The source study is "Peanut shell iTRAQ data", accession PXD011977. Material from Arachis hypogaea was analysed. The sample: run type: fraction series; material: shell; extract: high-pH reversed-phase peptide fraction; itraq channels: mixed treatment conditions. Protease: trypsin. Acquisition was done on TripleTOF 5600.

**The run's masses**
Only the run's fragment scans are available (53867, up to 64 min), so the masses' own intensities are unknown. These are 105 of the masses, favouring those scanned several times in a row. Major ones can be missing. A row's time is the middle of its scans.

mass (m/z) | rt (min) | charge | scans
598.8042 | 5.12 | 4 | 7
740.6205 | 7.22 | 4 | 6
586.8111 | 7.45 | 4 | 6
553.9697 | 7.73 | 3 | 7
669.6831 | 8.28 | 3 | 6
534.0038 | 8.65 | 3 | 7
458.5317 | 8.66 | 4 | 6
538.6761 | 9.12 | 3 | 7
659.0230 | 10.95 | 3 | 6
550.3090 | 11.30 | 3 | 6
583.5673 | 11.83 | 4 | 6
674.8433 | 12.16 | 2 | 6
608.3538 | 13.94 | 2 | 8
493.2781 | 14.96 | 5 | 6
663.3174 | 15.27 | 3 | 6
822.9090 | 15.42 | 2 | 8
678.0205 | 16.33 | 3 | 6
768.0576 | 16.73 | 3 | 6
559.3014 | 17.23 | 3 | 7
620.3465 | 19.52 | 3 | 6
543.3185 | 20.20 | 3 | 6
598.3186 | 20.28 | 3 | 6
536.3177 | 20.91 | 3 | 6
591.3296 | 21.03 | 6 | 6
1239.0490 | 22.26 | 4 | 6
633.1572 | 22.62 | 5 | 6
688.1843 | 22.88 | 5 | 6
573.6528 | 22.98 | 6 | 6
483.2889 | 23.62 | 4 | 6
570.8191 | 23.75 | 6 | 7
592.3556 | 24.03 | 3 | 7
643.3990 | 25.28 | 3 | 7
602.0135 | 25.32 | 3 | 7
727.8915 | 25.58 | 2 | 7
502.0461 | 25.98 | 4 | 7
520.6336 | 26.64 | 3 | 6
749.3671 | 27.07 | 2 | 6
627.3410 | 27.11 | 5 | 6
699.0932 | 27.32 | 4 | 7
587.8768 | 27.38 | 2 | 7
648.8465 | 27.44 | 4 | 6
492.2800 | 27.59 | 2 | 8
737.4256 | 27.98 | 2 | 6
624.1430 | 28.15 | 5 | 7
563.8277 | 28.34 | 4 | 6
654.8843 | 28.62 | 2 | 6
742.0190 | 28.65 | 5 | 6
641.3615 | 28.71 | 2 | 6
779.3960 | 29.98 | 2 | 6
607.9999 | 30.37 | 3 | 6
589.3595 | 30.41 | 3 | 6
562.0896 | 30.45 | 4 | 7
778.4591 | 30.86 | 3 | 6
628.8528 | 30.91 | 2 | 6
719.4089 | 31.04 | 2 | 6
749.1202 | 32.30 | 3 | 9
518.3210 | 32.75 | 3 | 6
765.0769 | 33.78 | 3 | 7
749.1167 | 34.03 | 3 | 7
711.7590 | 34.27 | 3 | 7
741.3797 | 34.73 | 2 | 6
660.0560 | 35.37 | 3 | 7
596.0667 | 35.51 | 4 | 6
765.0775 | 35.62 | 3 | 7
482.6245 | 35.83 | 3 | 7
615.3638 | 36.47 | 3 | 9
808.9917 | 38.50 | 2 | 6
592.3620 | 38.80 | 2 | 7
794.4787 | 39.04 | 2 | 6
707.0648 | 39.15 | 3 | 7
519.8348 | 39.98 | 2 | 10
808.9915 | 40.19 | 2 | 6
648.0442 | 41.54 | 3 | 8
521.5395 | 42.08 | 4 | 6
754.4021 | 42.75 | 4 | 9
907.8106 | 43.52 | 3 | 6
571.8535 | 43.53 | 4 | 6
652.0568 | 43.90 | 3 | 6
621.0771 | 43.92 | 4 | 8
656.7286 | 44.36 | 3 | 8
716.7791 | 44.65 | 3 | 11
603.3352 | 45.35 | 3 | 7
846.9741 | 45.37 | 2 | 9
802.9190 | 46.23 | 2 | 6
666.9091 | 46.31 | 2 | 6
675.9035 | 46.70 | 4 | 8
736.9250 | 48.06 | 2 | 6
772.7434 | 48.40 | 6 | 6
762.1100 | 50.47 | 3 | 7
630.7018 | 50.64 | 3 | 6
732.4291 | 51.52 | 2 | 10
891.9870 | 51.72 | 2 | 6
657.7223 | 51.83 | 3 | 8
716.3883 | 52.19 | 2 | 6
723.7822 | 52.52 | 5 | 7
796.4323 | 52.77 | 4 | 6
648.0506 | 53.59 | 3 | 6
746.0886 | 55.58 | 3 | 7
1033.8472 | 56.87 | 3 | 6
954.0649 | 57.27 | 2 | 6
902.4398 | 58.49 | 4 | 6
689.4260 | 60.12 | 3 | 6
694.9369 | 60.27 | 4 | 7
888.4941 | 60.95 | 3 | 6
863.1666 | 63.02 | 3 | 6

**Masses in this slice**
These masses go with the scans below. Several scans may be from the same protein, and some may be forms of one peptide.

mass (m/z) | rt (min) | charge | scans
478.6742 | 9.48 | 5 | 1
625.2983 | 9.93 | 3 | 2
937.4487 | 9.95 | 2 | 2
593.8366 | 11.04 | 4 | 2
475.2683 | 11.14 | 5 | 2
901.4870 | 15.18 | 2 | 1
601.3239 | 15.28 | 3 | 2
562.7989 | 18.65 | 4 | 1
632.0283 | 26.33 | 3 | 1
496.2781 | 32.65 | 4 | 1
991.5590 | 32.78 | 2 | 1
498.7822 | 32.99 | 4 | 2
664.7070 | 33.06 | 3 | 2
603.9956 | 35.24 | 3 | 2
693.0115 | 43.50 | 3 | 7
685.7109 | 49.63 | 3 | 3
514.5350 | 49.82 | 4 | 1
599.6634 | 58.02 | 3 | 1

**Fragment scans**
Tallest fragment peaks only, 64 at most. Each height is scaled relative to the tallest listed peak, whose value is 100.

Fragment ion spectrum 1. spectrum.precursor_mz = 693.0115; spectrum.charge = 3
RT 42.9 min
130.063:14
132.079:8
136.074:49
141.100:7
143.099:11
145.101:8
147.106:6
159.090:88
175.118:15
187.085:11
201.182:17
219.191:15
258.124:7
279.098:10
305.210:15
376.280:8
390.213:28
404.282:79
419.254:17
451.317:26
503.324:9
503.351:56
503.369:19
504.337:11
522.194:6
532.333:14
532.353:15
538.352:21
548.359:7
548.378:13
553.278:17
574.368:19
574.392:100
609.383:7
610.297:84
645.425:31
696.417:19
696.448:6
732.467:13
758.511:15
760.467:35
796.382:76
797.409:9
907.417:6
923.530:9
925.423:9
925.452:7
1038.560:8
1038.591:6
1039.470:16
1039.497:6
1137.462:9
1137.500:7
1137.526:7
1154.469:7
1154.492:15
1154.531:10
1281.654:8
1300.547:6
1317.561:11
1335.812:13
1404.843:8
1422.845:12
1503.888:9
Ions assigned: 175.118 -> y1 +R, 390.213 -> y3 +SQ, 553.278 -> y4 +Y, 610.297 -> y5 +G, 796.382 -> y6 +W, 925.423 -> y7 +E, 1039.470 -> y8 +N, 1154.492 -> y9 +D, 1317.561 -> y10 +Y, 404.282 -> b1 +[iTRAQ8plex]-V, 503.351 -> b2 +V, 574.392 -> b3 +A, 760.467 -> b4 +W, 923.530 -> b5 +Y, 1038.560 -> b6 +D, 1281.654 -> b8 +NE, 907.417 -> y7-H2O, 1137.462 -> y9-NH3, 1300.547 -> y10-NH3, 258.124 -> internal AW, 279.098 -> internal YD, 136.074 -> Y immonium, 159.090 -> W immonium
First choice: [iTRAQ8plex]-VVAWYDNEWGYSQR
Posterior probability: 99%

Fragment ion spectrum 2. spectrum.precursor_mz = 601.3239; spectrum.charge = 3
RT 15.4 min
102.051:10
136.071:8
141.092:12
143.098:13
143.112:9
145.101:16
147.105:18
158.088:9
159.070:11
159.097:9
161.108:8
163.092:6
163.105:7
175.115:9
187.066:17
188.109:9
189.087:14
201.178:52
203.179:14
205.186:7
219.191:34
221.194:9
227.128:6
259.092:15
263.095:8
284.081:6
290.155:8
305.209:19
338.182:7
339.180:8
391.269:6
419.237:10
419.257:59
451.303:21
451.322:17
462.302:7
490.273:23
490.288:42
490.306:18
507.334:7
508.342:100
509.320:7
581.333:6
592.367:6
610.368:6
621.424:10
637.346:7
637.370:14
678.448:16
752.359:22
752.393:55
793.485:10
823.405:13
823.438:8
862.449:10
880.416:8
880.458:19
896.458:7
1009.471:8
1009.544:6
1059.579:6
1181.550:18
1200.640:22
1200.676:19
Ions assigned: 451.322 -> y1 +K[iTRAQ8plex], 508.342 -> y2 +G, 621.424 -> y3 +L, 678.448 -> y4 +G, 793.485 -> y5 +D, 490.273 -> y7++ +GE, 419.257 -> b1 +[iTRAQ8plex]-N, 490.288 -> b2 +A, 637.370 -> b3 +F, 752.393 -> b4 +D, 823.438 -> b5 +A, 880.458 -> b6 +G, 1009.471 -> b7 +E, 1181.550 -> b9 +DG, 862.449 -> b6-H2O, 391.269 -> a1, 462.302 -> a2
First choice: [iTRAQ8plex]-NAFDAGEDGLGK[iTRAQ8plex]
Posterior probability: 99%

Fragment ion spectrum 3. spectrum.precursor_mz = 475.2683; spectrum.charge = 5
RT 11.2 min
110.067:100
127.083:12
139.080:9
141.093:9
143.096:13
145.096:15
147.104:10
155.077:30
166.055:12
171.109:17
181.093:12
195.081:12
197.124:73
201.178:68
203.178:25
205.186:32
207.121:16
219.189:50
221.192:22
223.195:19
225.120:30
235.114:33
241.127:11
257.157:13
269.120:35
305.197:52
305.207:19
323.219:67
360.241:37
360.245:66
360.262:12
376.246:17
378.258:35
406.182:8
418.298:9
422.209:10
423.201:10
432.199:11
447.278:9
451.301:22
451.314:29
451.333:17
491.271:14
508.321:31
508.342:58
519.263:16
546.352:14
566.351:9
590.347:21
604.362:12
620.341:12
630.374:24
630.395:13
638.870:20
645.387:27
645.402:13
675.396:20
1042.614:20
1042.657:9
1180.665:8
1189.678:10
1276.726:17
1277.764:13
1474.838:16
Ions assigned: 451.314 -> y1 +K[iTRAQ8plex], 508.342 -> y2 +G, 645.402 -> y3 +H, 1042.614 -> y8, 590.347 -> y9++ +H, 1276.726 -> y10 +P, 638.870 -> y10++, 1474.838 -> y12 +PT, 546.352 -> b2 +[iTRAQ8plex]-QL, 630.374 -> b3-NH3
First choice: [iTRAQ8plex]-QLTPGN[Ammonia-loss]PTPHGGGLIHGK[iTRAQ8plex]
Posterior probability: 35%

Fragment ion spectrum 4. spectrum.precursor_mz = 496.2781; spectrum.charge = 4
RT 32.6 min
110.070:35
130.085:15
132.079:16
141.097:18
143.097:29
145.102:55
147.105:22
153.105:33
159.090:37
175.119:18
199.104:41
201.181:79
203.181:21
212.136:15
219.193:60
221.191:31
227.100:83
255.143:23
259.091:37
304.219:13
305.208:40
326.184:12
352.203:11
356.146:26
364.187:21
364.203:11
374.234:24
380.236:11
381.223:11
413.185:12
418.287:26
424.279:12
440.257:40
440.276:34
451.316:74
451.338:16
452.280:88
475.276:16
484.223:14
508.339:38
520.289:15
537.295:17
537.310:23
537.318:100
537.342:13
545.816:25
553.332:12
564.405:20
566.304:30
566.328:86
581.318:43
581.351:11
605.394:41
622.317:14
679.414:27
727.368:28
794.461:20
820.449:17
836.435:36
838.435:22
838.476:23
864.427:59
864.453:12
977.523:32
Ions assigned: 451.316 -> y1 +K[iTRAQ8plex], 508.339 -> y2 +G, 605.394 -> y3 +P, 452.280 -> b1 +[iTRAQ8plex]-F, 566.328 -> b2 +N, 679.414 -> b3 +I, 424.279 -> a1, 413.185 -> internal PEW, 484.223 -> internal PEWA, 159.090 -> W immonium
First choice: [iTRAQ8plex]-FNIPEWANTPGK[iTRAQ8plex]
Posterior probability: 98%

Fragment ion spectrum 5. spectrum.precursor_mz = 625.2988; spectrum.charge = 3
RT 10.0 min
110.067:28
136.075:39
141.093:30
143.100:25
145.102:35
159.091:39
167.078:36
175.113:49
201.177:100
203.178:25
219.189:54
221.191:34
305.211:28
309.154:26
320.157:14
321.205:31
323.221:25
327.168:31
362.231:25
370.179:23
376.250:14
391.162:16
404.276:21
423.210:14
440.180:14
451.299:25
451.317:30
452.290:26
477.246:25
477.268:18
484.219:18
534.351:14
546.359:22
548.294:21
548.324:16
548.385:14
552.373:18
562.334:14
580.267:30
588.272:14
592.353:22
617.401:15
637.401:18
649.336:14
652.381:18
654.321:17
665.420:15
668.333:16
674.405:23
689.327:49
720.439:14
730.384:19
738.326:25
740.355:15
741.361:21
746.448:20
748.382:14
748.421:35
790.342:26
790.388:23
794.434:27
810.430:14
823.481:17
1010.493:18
Ions assigned: 588.272 -> y5, 689.327 -> y6 +T, 370.179 -> y3-NH3, 484.219 -> y4-NH3, 136.075 -> Y immonium
First choice: [Acetyl]-ANPTQPNVGYTTSNPDR
Posterior probability: 60%

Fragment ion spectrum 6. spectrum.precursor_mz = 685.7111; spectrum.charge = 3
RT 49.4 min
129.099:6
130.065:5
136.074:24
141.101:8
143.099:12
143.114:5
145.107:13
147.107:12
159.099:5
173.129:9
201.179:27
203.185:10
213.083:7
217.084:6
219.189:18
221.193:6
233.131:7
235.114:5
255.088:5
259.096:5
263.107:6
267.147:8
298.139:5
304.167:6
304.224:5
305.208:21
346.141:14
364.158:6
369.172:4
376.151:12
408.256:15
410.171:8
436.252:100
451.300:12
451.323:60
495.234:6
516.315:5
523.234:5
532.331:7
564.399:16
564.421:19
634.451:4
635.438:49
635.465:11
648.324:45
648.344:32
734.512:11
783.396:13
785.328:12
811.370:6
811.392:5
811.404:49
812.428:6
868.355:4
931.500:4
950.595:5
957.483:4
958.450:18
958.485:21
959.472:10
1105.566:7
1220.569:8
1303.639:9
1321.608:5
Ions assigned: 451.323 -> y1 +K[iTRAQ8plex], 564.399 -> y2 +L, 635.438 -> y3 +A, 734.512 -> y4 +V, 950.595 -> y6 +DT, 436.252 -> b1 +[iTRAQ8plex]-M, 648.324 -> b3 +PD, 811.392 -> b4 +Y, 958.450 -> b5 +F, 1220.569 -> b7 +FD, 1321.608 -> b8 +T, 408.256 -> a1, 783.396 -> a4, 217.084 -> internal DT, 376.151 -> internal PDY, 410.171 -> internal FFD, 136.074 -> Y immonium
First choice: [iTRAQ8plex]-MPDYFFDTVALK[iTRAQ8plex]
Posterior probability: 99%

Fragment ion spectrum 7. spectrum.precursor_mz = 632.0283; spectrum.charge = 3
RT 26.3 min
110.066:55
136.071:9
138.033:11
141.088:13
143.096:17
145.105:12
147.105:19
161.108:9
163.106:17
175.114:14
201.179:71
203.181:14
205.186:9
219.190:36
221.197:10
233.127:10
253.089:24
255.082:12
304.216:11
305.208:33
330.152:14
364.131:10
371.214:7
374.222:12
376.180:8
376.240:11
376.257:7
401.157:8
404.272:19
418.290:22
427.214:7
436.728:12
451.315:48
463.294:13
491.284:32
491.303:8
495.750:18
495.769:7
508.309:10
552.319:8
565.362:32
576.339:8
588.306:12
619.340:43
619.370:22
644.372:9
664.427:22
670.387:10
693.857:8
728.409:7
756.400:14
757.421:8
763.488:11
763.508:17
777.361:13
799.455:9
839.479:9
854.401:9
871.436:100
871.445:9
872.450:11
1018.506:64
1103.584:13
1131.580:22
Ions assigned: 451.315 -> y1 +K[iTRAQ8plex], 565.362 -> y2 +N, 664.427 -> y3 +V, 763.488 -> y4 +V, 491.284 -> b1 +[iTRAQ8plex]-W, 619.340 -> b2 +Q, 756.400 -> b3 +H, 871.436 -> b4 +D, 1018.506 -> b5 +F, 1131.580 -> b6 +L, 854.401 -> b4-NH3, 427.214 -> b4-H2O++, 463.294 -> a1, 728.409 -> a3, 1103.584 -> a6, 305.208 -> whole tag
First choice: [iTRAQ8plex]-WQHDFLVVNK[iTRAQ8plex]
Posterior probability: 99%

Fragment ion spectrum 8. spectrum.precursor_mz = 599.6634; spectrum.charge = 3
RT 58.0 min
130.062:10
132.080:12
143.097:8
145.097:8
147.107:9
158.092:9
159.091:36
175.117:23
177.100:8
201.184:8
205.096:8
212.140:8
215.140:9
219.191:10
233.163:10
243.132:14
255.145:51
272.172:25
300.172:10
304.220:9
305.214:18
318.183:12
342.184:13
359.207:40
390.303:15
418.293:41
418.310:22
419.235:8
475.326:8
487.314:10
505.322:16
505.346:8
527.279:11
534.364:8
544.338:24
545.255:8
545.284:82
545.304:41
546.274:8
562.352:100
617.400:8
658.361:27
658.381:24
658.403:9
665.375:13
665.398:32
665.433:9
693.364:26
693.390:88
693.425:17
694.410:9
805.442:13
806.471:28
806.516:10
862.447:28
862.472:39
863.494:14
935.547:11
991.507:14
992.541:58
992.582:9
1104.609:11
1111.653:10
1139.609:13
Ions assigned: 175.117 -> y1 +R, 272.172 -> y2 +P, 359.207 -> y3 +S, 545.284 -> y4 +W, 658.361 -> y5 +I, 805.442 -> y6 +F, 862.447 -> y7 +G, 991.507 -> y8 +E, 418.293 -> b1 +[iTRAQ8plex]-L, 505.322 -> b2 +S, 562.352 -> b3 +G, 693.390 -> b4 +M, 806.471 -> b5 +L, 992.541 -> b7 +EG, 1139.609 -> b8 +F, 158.092 -> y1-NH3, 255.145 -> y2-NH3, 342.184 -> y3-NH3, 527.279 -> y4-H2O, 487.314 -> b2-H2O, 544.338 -> b3-H2O, 390.303 -> a1, 534.364 -> a3, 665.398 -> a4, 205.096 -> internal GF, 215.140 -> internal LE-CO, 243.132 -> internal LE, 300.172 -> internal IW, 318.183 -> internal GFI, 159.091 -> W immonium, 305.214 -> whole tag
First choice: [iTRAQ8plex]-LSGMLEGFIWSPR
Posterior probability: 99%

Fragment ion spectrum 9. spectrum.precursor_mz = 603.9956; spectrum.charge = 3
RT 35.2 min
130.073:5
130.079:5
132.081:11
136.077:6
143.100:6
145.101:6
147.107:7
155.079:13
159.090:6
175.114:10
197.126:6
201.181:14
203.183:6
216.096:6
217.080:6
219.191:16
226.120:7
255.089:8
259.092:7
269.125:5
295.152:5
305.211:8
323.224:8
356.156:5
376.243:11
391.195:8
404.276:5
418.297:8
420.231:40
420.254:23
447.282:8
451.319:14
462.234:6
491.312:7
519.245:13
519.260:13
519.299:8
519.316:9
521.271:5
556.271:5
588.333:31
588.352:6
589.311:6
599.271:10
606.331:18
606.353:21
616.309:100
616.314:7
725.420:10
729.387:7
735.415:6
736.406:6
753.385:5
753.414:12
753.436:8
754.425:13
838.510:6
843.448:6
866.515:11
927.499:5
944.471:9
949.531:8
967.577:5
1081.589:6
Ions assigned: 391.195 -> y3 +SER, 462.234 -> y4 +A, 519.245 -> y5 +G, 616.309 -> y6 +P, 729.387 -> y7 +L, 843.448 -> y8 +N, 944.471 -> y9 +T, 420.231 -> b1 +[iTRAQ8plex]-D, 519.316 -> b2 +V, 606.331 -> b3 +S, 753.414 -> b4 +F, 1081.589 -> b7 +LTN, 599.271 -> y6-NH3, 588.333 -> b3-H2O, 949.531 -> b6-H2O, 491.312 -> a2, 725.420 -> a4, 226.120 -> internal PGA
First choice: [iTRAQ8plex]-DVSFLTNLPGASER
Posterior probability: 99%

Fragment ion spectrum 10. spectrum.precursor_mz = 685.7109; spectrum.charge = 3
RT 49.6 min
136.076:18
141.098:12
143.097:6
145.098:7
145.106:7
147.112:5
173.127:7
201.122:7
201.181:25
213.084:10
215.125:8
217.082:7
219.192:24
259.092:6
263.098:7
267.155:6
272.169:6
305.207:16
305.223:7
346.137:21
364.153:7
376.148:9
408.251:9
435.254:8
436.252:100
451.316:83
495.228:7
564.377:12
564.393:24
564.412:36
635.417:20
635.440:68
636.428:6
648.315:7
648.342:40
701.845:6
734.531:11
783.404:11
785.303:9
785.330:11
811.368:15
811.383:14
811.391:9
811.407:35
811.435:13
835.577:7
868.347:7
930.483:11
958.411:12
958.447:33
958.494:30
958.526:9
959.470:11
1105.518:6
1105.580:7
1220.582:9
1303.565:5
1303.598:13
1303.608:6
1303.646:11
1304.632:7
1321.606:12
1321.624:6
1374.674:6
The same precursor as scan 6 and at about the same time. The peaks in common include that scan's b1, b4, b5, b7, b8, y1, y2 and y3.
Ions assigned: 451.316 -> y1 +K[iTRAQ8plex], 564.393 -> y2 +L, 635.440 -> y3 +A, 436.252 -> b1 +[iTRAQ8plex]-M, 648.342 -> b3 +PD, 811.391 -> b4 +Y, 958.447 -> b5 +F, 1105.518 -> b6 +F, 1220.582 -> b7 +D, 1321.606 -> b8 +T, 1303.598 -> b8-H2O, 408.251 -> a1, 783.404 -> a4, 173.127 -> internal TV-CO, 201.122 -> internal TV, 213.084 -> internal PD, 217.082 -> internal DT, 376.148 -> internal PDY, 136.076 -> Y immonium
First choice: [iTRAQ8plex]-MPDYFFDTVALK[iTRAQ8plex]
Posterior probability: 99%

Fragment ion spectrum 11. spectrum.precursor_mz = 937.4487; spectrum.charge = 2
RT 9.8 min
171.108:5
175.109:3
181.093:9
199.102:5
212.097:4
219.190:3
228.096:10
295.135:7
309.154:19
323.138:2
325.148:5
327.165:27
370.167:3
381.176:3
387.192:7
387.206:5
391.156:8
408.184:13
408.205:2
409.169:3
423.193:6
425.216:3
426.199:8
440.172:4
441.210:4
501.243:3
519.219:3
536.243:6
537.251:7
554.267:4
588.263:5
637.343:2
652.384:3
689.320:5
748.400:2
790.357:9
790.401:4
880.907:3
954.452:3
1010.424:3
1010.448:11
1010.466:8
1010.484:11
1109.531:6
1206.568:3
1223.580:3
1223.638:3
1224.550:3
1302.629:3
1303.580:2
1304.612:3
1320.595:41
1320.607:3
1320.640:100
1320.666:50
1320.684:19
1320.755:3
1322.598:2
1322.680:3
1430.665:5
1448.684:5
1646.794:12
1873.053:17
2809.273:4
Ions assigned: 387.192 -> y3 +PDR, 501.243 -> y4 +N, 588.263 -> y5 +S, 689.320 -> y6 +T, 790.357 -> y7 +T, 1010.448 -> y9 +GY, 1109.531 -> y10 +V, 1223.580 -> y11 +N, 1320.607 -> y12 +P, 1448.684 -> y13 +Q, 1646.794 -> y15 +PT, 880.907 -> y16++ +N, 228.096 -> b2 +[Acetyl]-AN, 325.148 -> b3 +P, 426.199 -> b4 +T, 554.267 -> b5 +Q, 370.167 -> y3-NH3, 1302.629 -> y12-H2O, 1303.580 -> y12-NH3, 1430.665 -> y13-H2O, 408.184 -> b4-H2O, 409.169 -> b4-NH3, 536.243 -> b5-H2O, 309.154 -> internal PTQ-H2O, 327.165 -> internal PTQ, 441.210 -> internal NPTQ
First choice: [Acetyl]-ANPTQPNVGYTTSNPDR
Posterior probability: 99%

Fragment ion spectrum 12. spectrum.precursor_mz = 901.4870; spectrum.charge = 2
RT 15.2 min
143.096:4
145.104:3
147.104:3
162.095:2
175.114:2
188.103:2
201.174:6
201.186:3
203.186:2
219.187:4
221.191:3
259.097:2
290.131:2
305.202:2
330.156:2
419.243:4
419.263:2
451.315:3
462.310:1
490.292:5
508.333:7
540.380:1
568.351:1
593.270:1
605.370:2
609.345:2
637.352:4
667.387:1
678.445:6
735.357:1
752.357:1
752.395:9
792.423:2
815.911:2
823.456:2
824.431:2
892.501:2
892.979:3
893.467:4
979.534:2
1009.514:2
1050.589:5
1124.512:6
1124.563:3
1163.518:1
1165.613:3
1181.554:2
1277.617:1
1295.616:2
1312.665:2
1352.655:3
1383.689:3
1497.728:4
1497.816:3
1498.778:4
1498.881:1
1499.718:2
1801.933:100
The same neutral mass as scan 2, in a different charge state and at about the same time. Recurring here: scan 2's b1, b2, b4, b9, y1, y2 and y4.
Ions assigned: 451.315 -> y1 +K[iTRAQ8plex], 508.333 -> y2 +G, 678.445 -> y4 +GL, 979.534 -> y7 +GED, 1050.589 -> y8 +A, 1165.613 -> y9 +D, 1312.665 -> y10 +F, 1383.689 -> y11 +A, 419.263 -> b1 +[iTRAQ8plex]-N, 490.292 -> b2 +A, 637.352 -> b3 +F, 752.395 -> b4 +D, 1124.512 -> b8, 1181.554 -> b9 +G, 735.357 -> b4-NH3, 1163.518 -> b9-H2O, 1277.617 -> b10-NH3, 892.979 -> parent-NH3++
First choice: [iTRAQ8plex]-NAFDAGEDGLGK[iTRAQ8plex]
Posterior probability: 99%

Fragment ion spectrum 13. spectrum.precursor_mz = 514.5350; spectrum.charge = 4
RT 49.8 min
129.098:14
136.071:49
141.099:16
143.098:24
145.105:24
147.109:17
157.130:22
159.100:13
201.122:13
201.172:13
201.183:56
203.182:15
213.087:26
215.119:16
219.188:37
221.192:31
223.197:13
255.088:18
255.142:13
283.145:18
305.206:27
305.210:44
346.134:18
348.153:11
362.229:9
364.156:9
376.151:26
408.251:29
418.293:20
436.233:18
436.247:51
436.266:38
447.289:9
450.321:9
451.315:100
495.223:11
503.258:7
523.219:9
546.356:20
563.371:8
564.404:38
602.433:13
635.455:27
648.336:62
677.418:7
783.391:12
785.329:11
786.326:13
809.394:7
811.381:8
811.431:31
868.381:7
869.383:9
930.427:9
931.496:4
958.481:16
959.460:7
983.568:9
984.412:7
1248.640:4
The same neutral mass as scan 10, at another charge and at about the same time. The peaks in common include that scan's b1, b3, b4, y1 and y2.
Ions assigned: 451.315 -> y1 +K[iTRAQ8plex], 564.404 -> y2 +L, 436.247 -> b1 +[iTRAQ8plex]-M, 648.336 -> b3 +PD, 811.381 -> b4 +Y, 958.481 -> b5 +F, 408.251 -> a1, 376.151 -> internal PDY, 523.219 -> internal PDYF, 305.210 -> whole tag
First choice: [iTRAQ8plex]-MPDYFFDTVALK[iTRAQ8plex]
Posterior probability: 99%

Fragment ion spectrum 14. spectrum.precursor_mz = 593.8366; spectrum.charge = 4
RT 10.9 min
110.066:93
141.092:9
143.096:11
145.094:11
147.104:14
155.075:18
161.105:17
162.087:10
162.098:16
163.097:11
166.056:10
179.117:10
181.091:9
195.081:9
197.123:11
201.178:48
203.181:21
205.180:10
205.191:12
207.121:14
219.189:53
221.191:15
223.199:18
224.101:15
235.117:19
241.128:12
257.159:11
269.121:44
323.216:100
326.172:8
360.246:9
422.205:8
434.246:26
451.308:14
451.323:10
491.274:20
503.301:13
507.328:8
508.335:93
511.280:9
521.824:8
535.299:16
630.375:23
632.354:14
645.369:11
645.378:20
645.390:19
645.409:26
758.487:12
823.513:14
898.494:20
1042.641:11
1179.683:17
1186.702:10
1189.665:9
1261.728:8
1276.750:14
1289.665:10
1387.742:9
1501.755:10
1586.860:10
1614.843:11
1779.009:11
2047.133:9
Ions assigned: 451.323 -> y1 +K[iTRAQ8plex], 508.335 -> y2 +G, 645.390 -> y3 +H, 758.487 -> y4 +I, 1042.641 -> y8, 521.824 -> y8++, 1179.683 -> y9 +H, 1276.750 -> y10 +P, 630.375 -> b3 +[iTRAQ8plex]-Q[Ammonia-loss]LT, 898.494 -> b6 +PGN, 1387.742 -> b11, 1501.755 -> b13 +GG, 1614.843 -> b14 +L, 1586.860 -> a14
First choice: [iTRAQ8plex]-Q[Ammonia-loss]LTPGNPTPHGGGLIHGK[iTRAQ8plex]
Posterior probability: 50%
Lower-ranked matches: [iTRAQ8plex]-QLTPGN[Ammonia-loss]PTPHGGGLIHGK[iTRAQ8plex] (20%)

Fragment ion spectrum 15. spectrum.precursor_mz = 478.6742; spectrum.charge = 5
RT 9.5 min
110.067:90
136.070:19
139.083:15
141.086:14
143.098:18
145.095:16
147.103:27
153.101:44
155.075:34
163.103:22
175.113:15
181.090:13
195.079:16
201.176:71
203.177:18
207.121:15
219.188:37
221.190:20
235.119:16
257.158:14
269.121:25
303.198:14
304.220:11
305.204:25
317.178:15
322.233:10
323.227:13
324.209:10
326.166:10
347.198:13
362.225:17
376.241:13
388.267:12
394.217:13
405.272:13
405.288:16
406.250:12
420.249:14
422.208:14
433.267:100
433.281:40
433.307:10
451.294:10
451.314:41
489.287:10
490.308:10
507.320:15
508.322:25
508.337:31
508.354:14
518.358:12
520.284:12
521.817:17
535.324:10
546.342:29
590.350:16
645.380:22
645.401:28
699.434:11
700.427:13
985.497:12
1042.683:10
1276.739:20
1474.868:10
Ions assigned: 451.314 -> y1 +K[iTRAQ8plex], 508.337 -> y2 +G, 645.401 -> y3 +H, 521.817 -> y8++, 590.350 -> y9++ +H, 1276.739 -> y10 +P, 1474.868 -> y12 +PT, 433.267 -> b1 +[iTRAQ8plex]-Q, 433.307 -> y1-H2O, 405.272 -> a1, 518.358 -> a2
First choice: [iTRAQ8plex]-QLTPGNPTPHGGGLIHGK[iTRAQ8plex]
Posterior probability: 90%

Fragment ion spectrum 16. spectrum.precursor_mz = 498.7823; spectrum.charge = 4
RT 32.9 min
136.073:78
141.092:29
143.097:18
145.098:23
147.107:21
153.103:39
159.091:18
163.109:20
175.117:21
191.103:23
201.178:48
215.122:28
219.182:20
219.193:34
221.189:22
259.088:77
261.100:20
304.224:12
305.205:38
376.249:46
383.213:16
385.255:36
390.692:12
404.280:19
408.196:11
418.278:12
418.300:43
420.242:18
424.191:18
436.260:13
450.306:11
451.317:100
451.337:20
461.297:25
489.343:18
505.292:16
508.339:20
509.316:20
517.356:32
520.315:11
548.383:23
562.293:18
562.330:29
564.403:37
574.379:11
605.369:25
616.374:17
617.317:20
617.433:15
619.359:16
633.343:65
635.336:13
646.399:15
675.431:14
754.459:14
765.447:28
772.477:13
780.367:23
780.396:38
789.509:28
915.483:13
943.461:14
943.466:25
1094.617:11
Ions assigned: 451.317 -> y1 +K[iTRAQ8plex], 564.403 -> y2 +I, 789.509 -> y4 +PQ, 376.249 -> b1 +[iTRAQ8plex]-A, 505.292 -> b2 +E, 633.343 -> b4 +GA, 780.396 -> b5 +M[Oxidation], 943.461 -> b6 +Y, 675.431 -> y3-NH3, 772.477 -> y4-NH3, 424.191 -> internal M[Oxidation]YL, 136.073 -> Y immonium
First choice: [iTRAQ8plex]-AEGAM[Oxidation]YLFPQIK[iTRAQ8plex]
Posterior probability: 99%

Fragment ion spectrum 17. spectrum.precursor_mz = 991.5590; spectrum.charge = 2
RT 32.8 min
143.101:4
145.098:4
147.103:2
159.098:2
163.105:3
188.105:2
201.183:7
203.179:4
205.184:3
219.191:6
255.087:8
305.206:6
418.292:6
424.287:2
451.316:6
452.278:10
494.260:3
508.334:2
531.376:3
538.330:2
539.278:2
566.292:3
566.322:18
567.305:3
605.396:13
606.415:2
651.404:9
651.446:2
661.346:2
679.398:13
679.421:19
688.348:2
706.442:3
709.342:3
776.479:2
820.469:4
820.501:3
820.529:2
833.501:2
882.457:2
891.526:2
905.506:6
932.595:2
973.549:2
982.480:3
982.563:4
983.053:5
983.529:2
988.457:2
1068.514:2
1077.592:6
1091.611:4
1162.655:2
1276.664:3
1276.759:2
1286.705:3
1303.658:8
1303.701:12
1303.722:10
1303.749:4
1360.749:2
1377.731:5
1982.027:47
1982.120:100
The same neutral mass as scan 4, in a different charge state and at about the same time. Shared peaks include that scan's b1, b2, b3, y1, y2 and y3.
Ions assigned: 451.316 -> y1 +K[iTRAQ8plex], 508.334 -> y2 +G, 605.396 -> y3 +P, 706.442 -> y4 +T, 820.469 -> y5 +N, 891.526 -> y6 +A, 1077.592 -> y7 +W, 1303.701 -> y9 +PE, 452.278 -> b1 +[iTRAQ8plex]-F, 566.322 -> b2 +N, 679.398 -> b3 +I, 905.506 -> b5 +PE, 1276.664 -> b8 +WAN, 1377.731 -> b9 +T, 424.287 -> a1, 538.330 -> a2, 651.404 -> a3, 982.563 -> parent-H2O++, 983.053 -> parent-NH3++
First choice: [iTRAQ8plex]-FNIPEWANTPGK[iTRAQ8plex]
Posterior probability: 99%

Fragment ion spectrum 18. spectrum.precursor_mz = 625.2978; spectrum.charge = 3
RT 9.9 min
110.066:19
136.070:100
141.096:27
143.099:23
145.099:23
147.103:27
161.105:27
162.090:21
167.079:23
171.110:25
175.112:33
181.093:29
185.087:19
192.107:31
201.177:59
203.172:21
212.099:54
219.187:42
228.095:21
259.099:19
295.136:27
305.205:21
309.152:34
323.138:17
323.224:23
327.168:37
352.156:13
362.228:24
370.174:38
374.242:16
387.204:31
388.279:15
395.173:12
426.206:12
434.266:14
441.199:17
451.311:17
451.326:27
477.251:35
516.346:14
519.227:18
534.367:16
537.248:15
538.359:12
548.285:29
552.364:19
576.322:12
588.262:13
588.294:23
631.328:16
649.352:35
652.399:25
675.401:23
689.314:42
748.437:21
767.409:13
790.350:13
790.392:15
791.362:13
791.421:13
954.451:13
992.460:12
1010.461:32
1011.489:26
Same neutral mass as scan 11, in a different charge state and at about the same time. The peaks in common include scan 11's b2, b4, y6 and y9.
Ions assigned: 387.204 -> y3 +PDR, 689.314 -> y6 +TSN, 1010.461 -> y9 +GYT, 228.095 -> b2 +[Acetyl]-AN, 426.206 -> b4 +PT, 370.174 -> y3-NH3, 992.460 -> y9-H2O
First choice: [Acetyl]-ANPTQPNVGYTTSNPDR
Posterior probability: 90%

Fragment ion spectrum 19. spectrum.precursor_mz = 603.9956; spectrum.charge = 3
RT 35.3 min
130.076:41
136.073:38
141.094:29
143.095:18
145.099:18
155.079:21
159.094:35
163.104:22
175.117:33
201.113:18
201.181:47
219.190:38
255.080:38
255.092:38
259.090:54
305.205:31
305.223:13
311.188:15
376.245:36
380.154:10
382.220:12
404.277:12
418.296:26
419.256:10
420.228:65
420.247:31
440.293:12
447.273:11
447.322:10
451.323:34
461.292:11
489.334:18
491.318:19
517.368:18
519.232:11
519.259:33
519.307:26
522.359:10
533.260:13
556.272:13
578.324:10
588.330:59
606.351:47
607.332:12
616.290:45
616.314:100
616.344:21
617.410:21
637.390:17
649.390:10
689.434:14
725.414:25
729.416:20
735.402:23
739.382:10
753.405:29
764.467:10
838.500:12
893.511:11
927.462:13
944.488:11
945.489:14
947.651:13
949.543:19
The same precursor as scan 9 and at about the same time. The peaks in common include that scan's b2, b4, y6 and y9.
Ions assigned: 175.117 -> y1 +R, 519.259 -> y5, 616.314 -> y6 +P, 944.488 -> y9 +TNL, 420.247 -> b1 +[iTRAQ8plex]-D, 519.307 -> b2 +V, 606.351 -> b3 +S, 753.405 -> b4 +F, 927.462 -> y9-NH3, 588.330 -> b3-H2O, 735.402 -> b4-H2O, 949.543 -> b6-H2O, 491.318 -> a2
First choice: [iTRAQ8plex]-DVSFLTNLPGASER
Posterior probability: 99%

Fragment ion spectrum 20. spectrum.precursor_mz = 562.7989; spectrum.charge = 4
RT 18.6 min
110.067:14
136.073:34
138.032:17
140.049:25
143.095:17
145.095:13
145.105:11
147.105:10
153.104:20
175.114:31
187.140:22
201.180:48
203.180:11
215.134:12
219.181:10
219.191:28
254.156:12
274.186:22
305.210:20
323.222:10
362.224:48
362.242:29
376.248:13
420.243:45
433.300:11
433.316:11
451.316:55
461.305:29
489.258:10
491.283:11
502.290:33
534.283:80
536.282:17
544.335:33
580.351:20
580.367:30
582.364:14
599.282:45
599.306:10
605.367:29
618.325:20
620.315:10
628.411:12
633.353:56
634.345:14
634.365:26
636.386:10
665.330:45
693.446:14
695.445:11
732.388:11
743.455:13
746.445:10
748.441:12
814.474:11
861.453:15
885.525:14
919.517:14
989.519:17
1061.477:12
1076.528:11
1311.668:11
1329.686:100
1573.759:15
Ions assigned: 274.186 -> y2 +VR, 618.325 -> y5 +SQE, 1076.528 -> y9, 1329.686 -> y11 +PR, 1573.759 -> y13 +ED, 362.242 -> b1 +[iTRAQ8plex]-G, 461.305 -> b2 +V, 919.517 -> b6, 1311.668 -> y11-H2O, 544.335 -> b3-H2O, 433.316 -> a2, 599.282 -> internal PRTED
First choice: [iTRAQ8plex]-GVTLEDPRTEDLSQEVR
Posterior probability: 90%

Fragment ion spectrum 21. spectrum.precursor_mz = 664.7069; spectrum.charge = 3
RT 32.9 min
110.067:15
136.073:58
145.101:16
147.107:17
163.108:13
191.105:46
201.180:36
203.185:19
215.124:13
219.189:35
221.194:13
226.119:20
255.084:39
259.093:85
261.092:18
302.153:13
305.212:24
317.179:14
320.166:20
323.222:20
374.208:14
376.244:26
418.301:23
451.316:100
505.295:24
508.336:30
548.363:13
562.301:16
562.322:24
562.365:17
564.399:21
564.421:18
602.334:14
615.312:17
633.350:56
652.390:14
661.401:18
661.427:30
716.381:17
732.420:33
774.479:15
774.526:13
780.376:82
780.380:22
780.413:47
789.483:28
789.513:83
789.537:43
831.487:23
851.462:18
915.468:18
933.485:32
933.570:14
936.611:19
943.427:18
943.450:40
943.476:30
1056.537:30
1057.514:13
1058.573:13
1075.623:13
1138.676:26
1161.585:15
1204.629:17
Same neutral mass as scan 16, in a different charge state and at about the same time. Shared peaks include scan 16's b1, b2, b4, b5, b6, y1, y2 and y4.
Ions assigned: 451.316 -> y1 +K[iTRAQ8plex], 564.399 -> y2 +I, 789.513 -> y4 +PQ, 376.244 -> b1 +[iTRAQ8plex]-A, 505.295 -> b2 +E, 562.322 -> b3 +G, 633.350 -> b4 +A, 780.380 -> b5 +M[Oxidation], 943.450 -> b6 +Y, 1056.537 -> b7 +L, 136.073 -> Y immonium, 305.212 -> whole tag
First choice: [iTRAQ8plex]-AEGAM[Oxidation]YLFPQIK[iTRAQ8plex]
Posterior probability: 99%

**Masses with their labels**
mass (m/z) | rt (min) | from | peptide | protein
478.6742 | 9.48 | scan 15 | [iTRAQ8plex]-QLTPGNPTPHGGGLIHGK[iTRAQ8plex] | Uncharacterized protein (A0A444YYC7)
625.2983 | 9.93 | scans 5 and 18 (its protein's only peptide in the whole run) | [Acetyl]-ANPTQPNVGYTTSNPDR | Protein transport protein SEC23 (A0A445CMW6) (rests on one peptide)
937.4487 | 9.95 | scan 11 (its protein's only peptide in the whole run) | [Acetyl]-ANPTQPNVGYTTSNPDR | Protein transport protein SEC23 (A0A445CMW6) (rests on one peptide)
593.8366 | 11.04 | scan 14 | [iTRAQ8plex]-Q[Ammonia-loss]LTPGNPTPHGGGLIHGK[iTRAQ8plex] (uncertain) | Uncharacterized protein (A0A444YYC7), if the peptide is right
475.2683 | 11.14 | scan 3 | [iTRAQ8plex]-QLTPGN[Ammonia-loss]PTPHGGGLIHGK[iTRAQ8plex] (only a guess) | Uncharacterized protein (A0A444YYC7), if the peptide is right
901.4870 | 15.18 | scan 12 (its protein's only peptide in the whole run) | [iTRAQ8plex]-NAFDAGEDGLGK[iTRAQ8plex] | Amine oxidase (A0A445AAM6) (rests on one peptide)
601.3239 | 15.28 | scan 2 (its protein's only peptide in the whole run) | [iTRAQ8plex]-NAFDAGEDGLGK[iTRAQ8plex] | Amine oxidase (A0A445AAM6) (rests on one peptide)
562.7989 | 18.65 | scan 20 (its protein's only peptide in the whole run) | [iTRAQ8plex]-GVTLEDPRTEDLSQEVR | UDP-glucose:glycoprotein glucosyltransferase (A0A445BA60) (rests on one peptide)
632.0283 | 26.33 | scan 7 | [iTRAQ8plex]-WQHDFLVVNK[iTRAQ8plex] | Puromycin-sensitive aminopeptidase (A0A445DU18)
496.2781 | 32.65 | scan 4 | [iTRAQ8plex]-FNIPEWANTPGK[iTRAQ8plex] | Uncharacterized protein (A0A444YYC7)
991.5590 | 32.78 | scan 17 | [iTRAQ8plex]-FNIPEWANTPGK[iTRAQ8plex] | Uncharacterized protein (A0A444YYC7)
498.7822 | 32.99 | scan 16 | [iTRAQ8plex]-AEGAM[Oxidation]YLFPQIK[iTRAQ8plex] | alanine transaminase (A0A445EHH3)
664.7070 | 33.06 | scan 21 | [iTRAQ8plex]-AEGAM[Oxidation]YLFPQIK[iTRAQ8plex] | alanine transaminase (A0A445EHH3)
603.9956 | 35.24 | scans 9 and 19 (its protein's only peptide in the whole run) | [iTRAQ8plex]-DVSFLTNLPGASER | NAD-dependent epimerase/dehydratase domain-containing protein (A0A445E6D9) (rests on one peptide)
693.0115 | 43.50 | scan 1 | [iTRAQ8plex]-VVAWYDNEWGYSQR | Glyceraldehyde-3-phosphate dehydrogenase (A0A445CD15)
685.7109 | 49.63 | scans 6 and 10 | [iTRAQ8plex]-MPDYFFDTVALK[iTRAQ8plex] | Puromycin-sensitive aminopeptidase (A0A445DU18)
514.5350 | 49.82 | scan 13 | [iTRAQ8plex]-MPDYFFDTVALK[iTRAQ8plex] | Puromycin-sensitive aminopeptidase (A0A445DU18)
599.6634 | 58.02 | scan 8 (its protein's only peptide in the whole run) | [iTRAQ8plex]-LSGMLEGFIWSPR | protein-serine/threonine phosphatase (A0A445BQQ2) (rests on one peptide)

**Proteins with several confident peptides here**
- Scans 4, 15 and 17: 2 peptides of Uncharacterized protein (Ahy_B05g074259, A0A444YYC7). These scans cover residues 50-67 and 91-102 of its 231 residues. Scans 3 and 14 may belong here too.
- Scans 6, 7, 10 and 13: 2 peptides of Puromycin-sensitive aminopeptidase (Ahy_A03g012627, A0A445DU18). These scans cover residues 108-119 and 891-900 of its 1022 residues.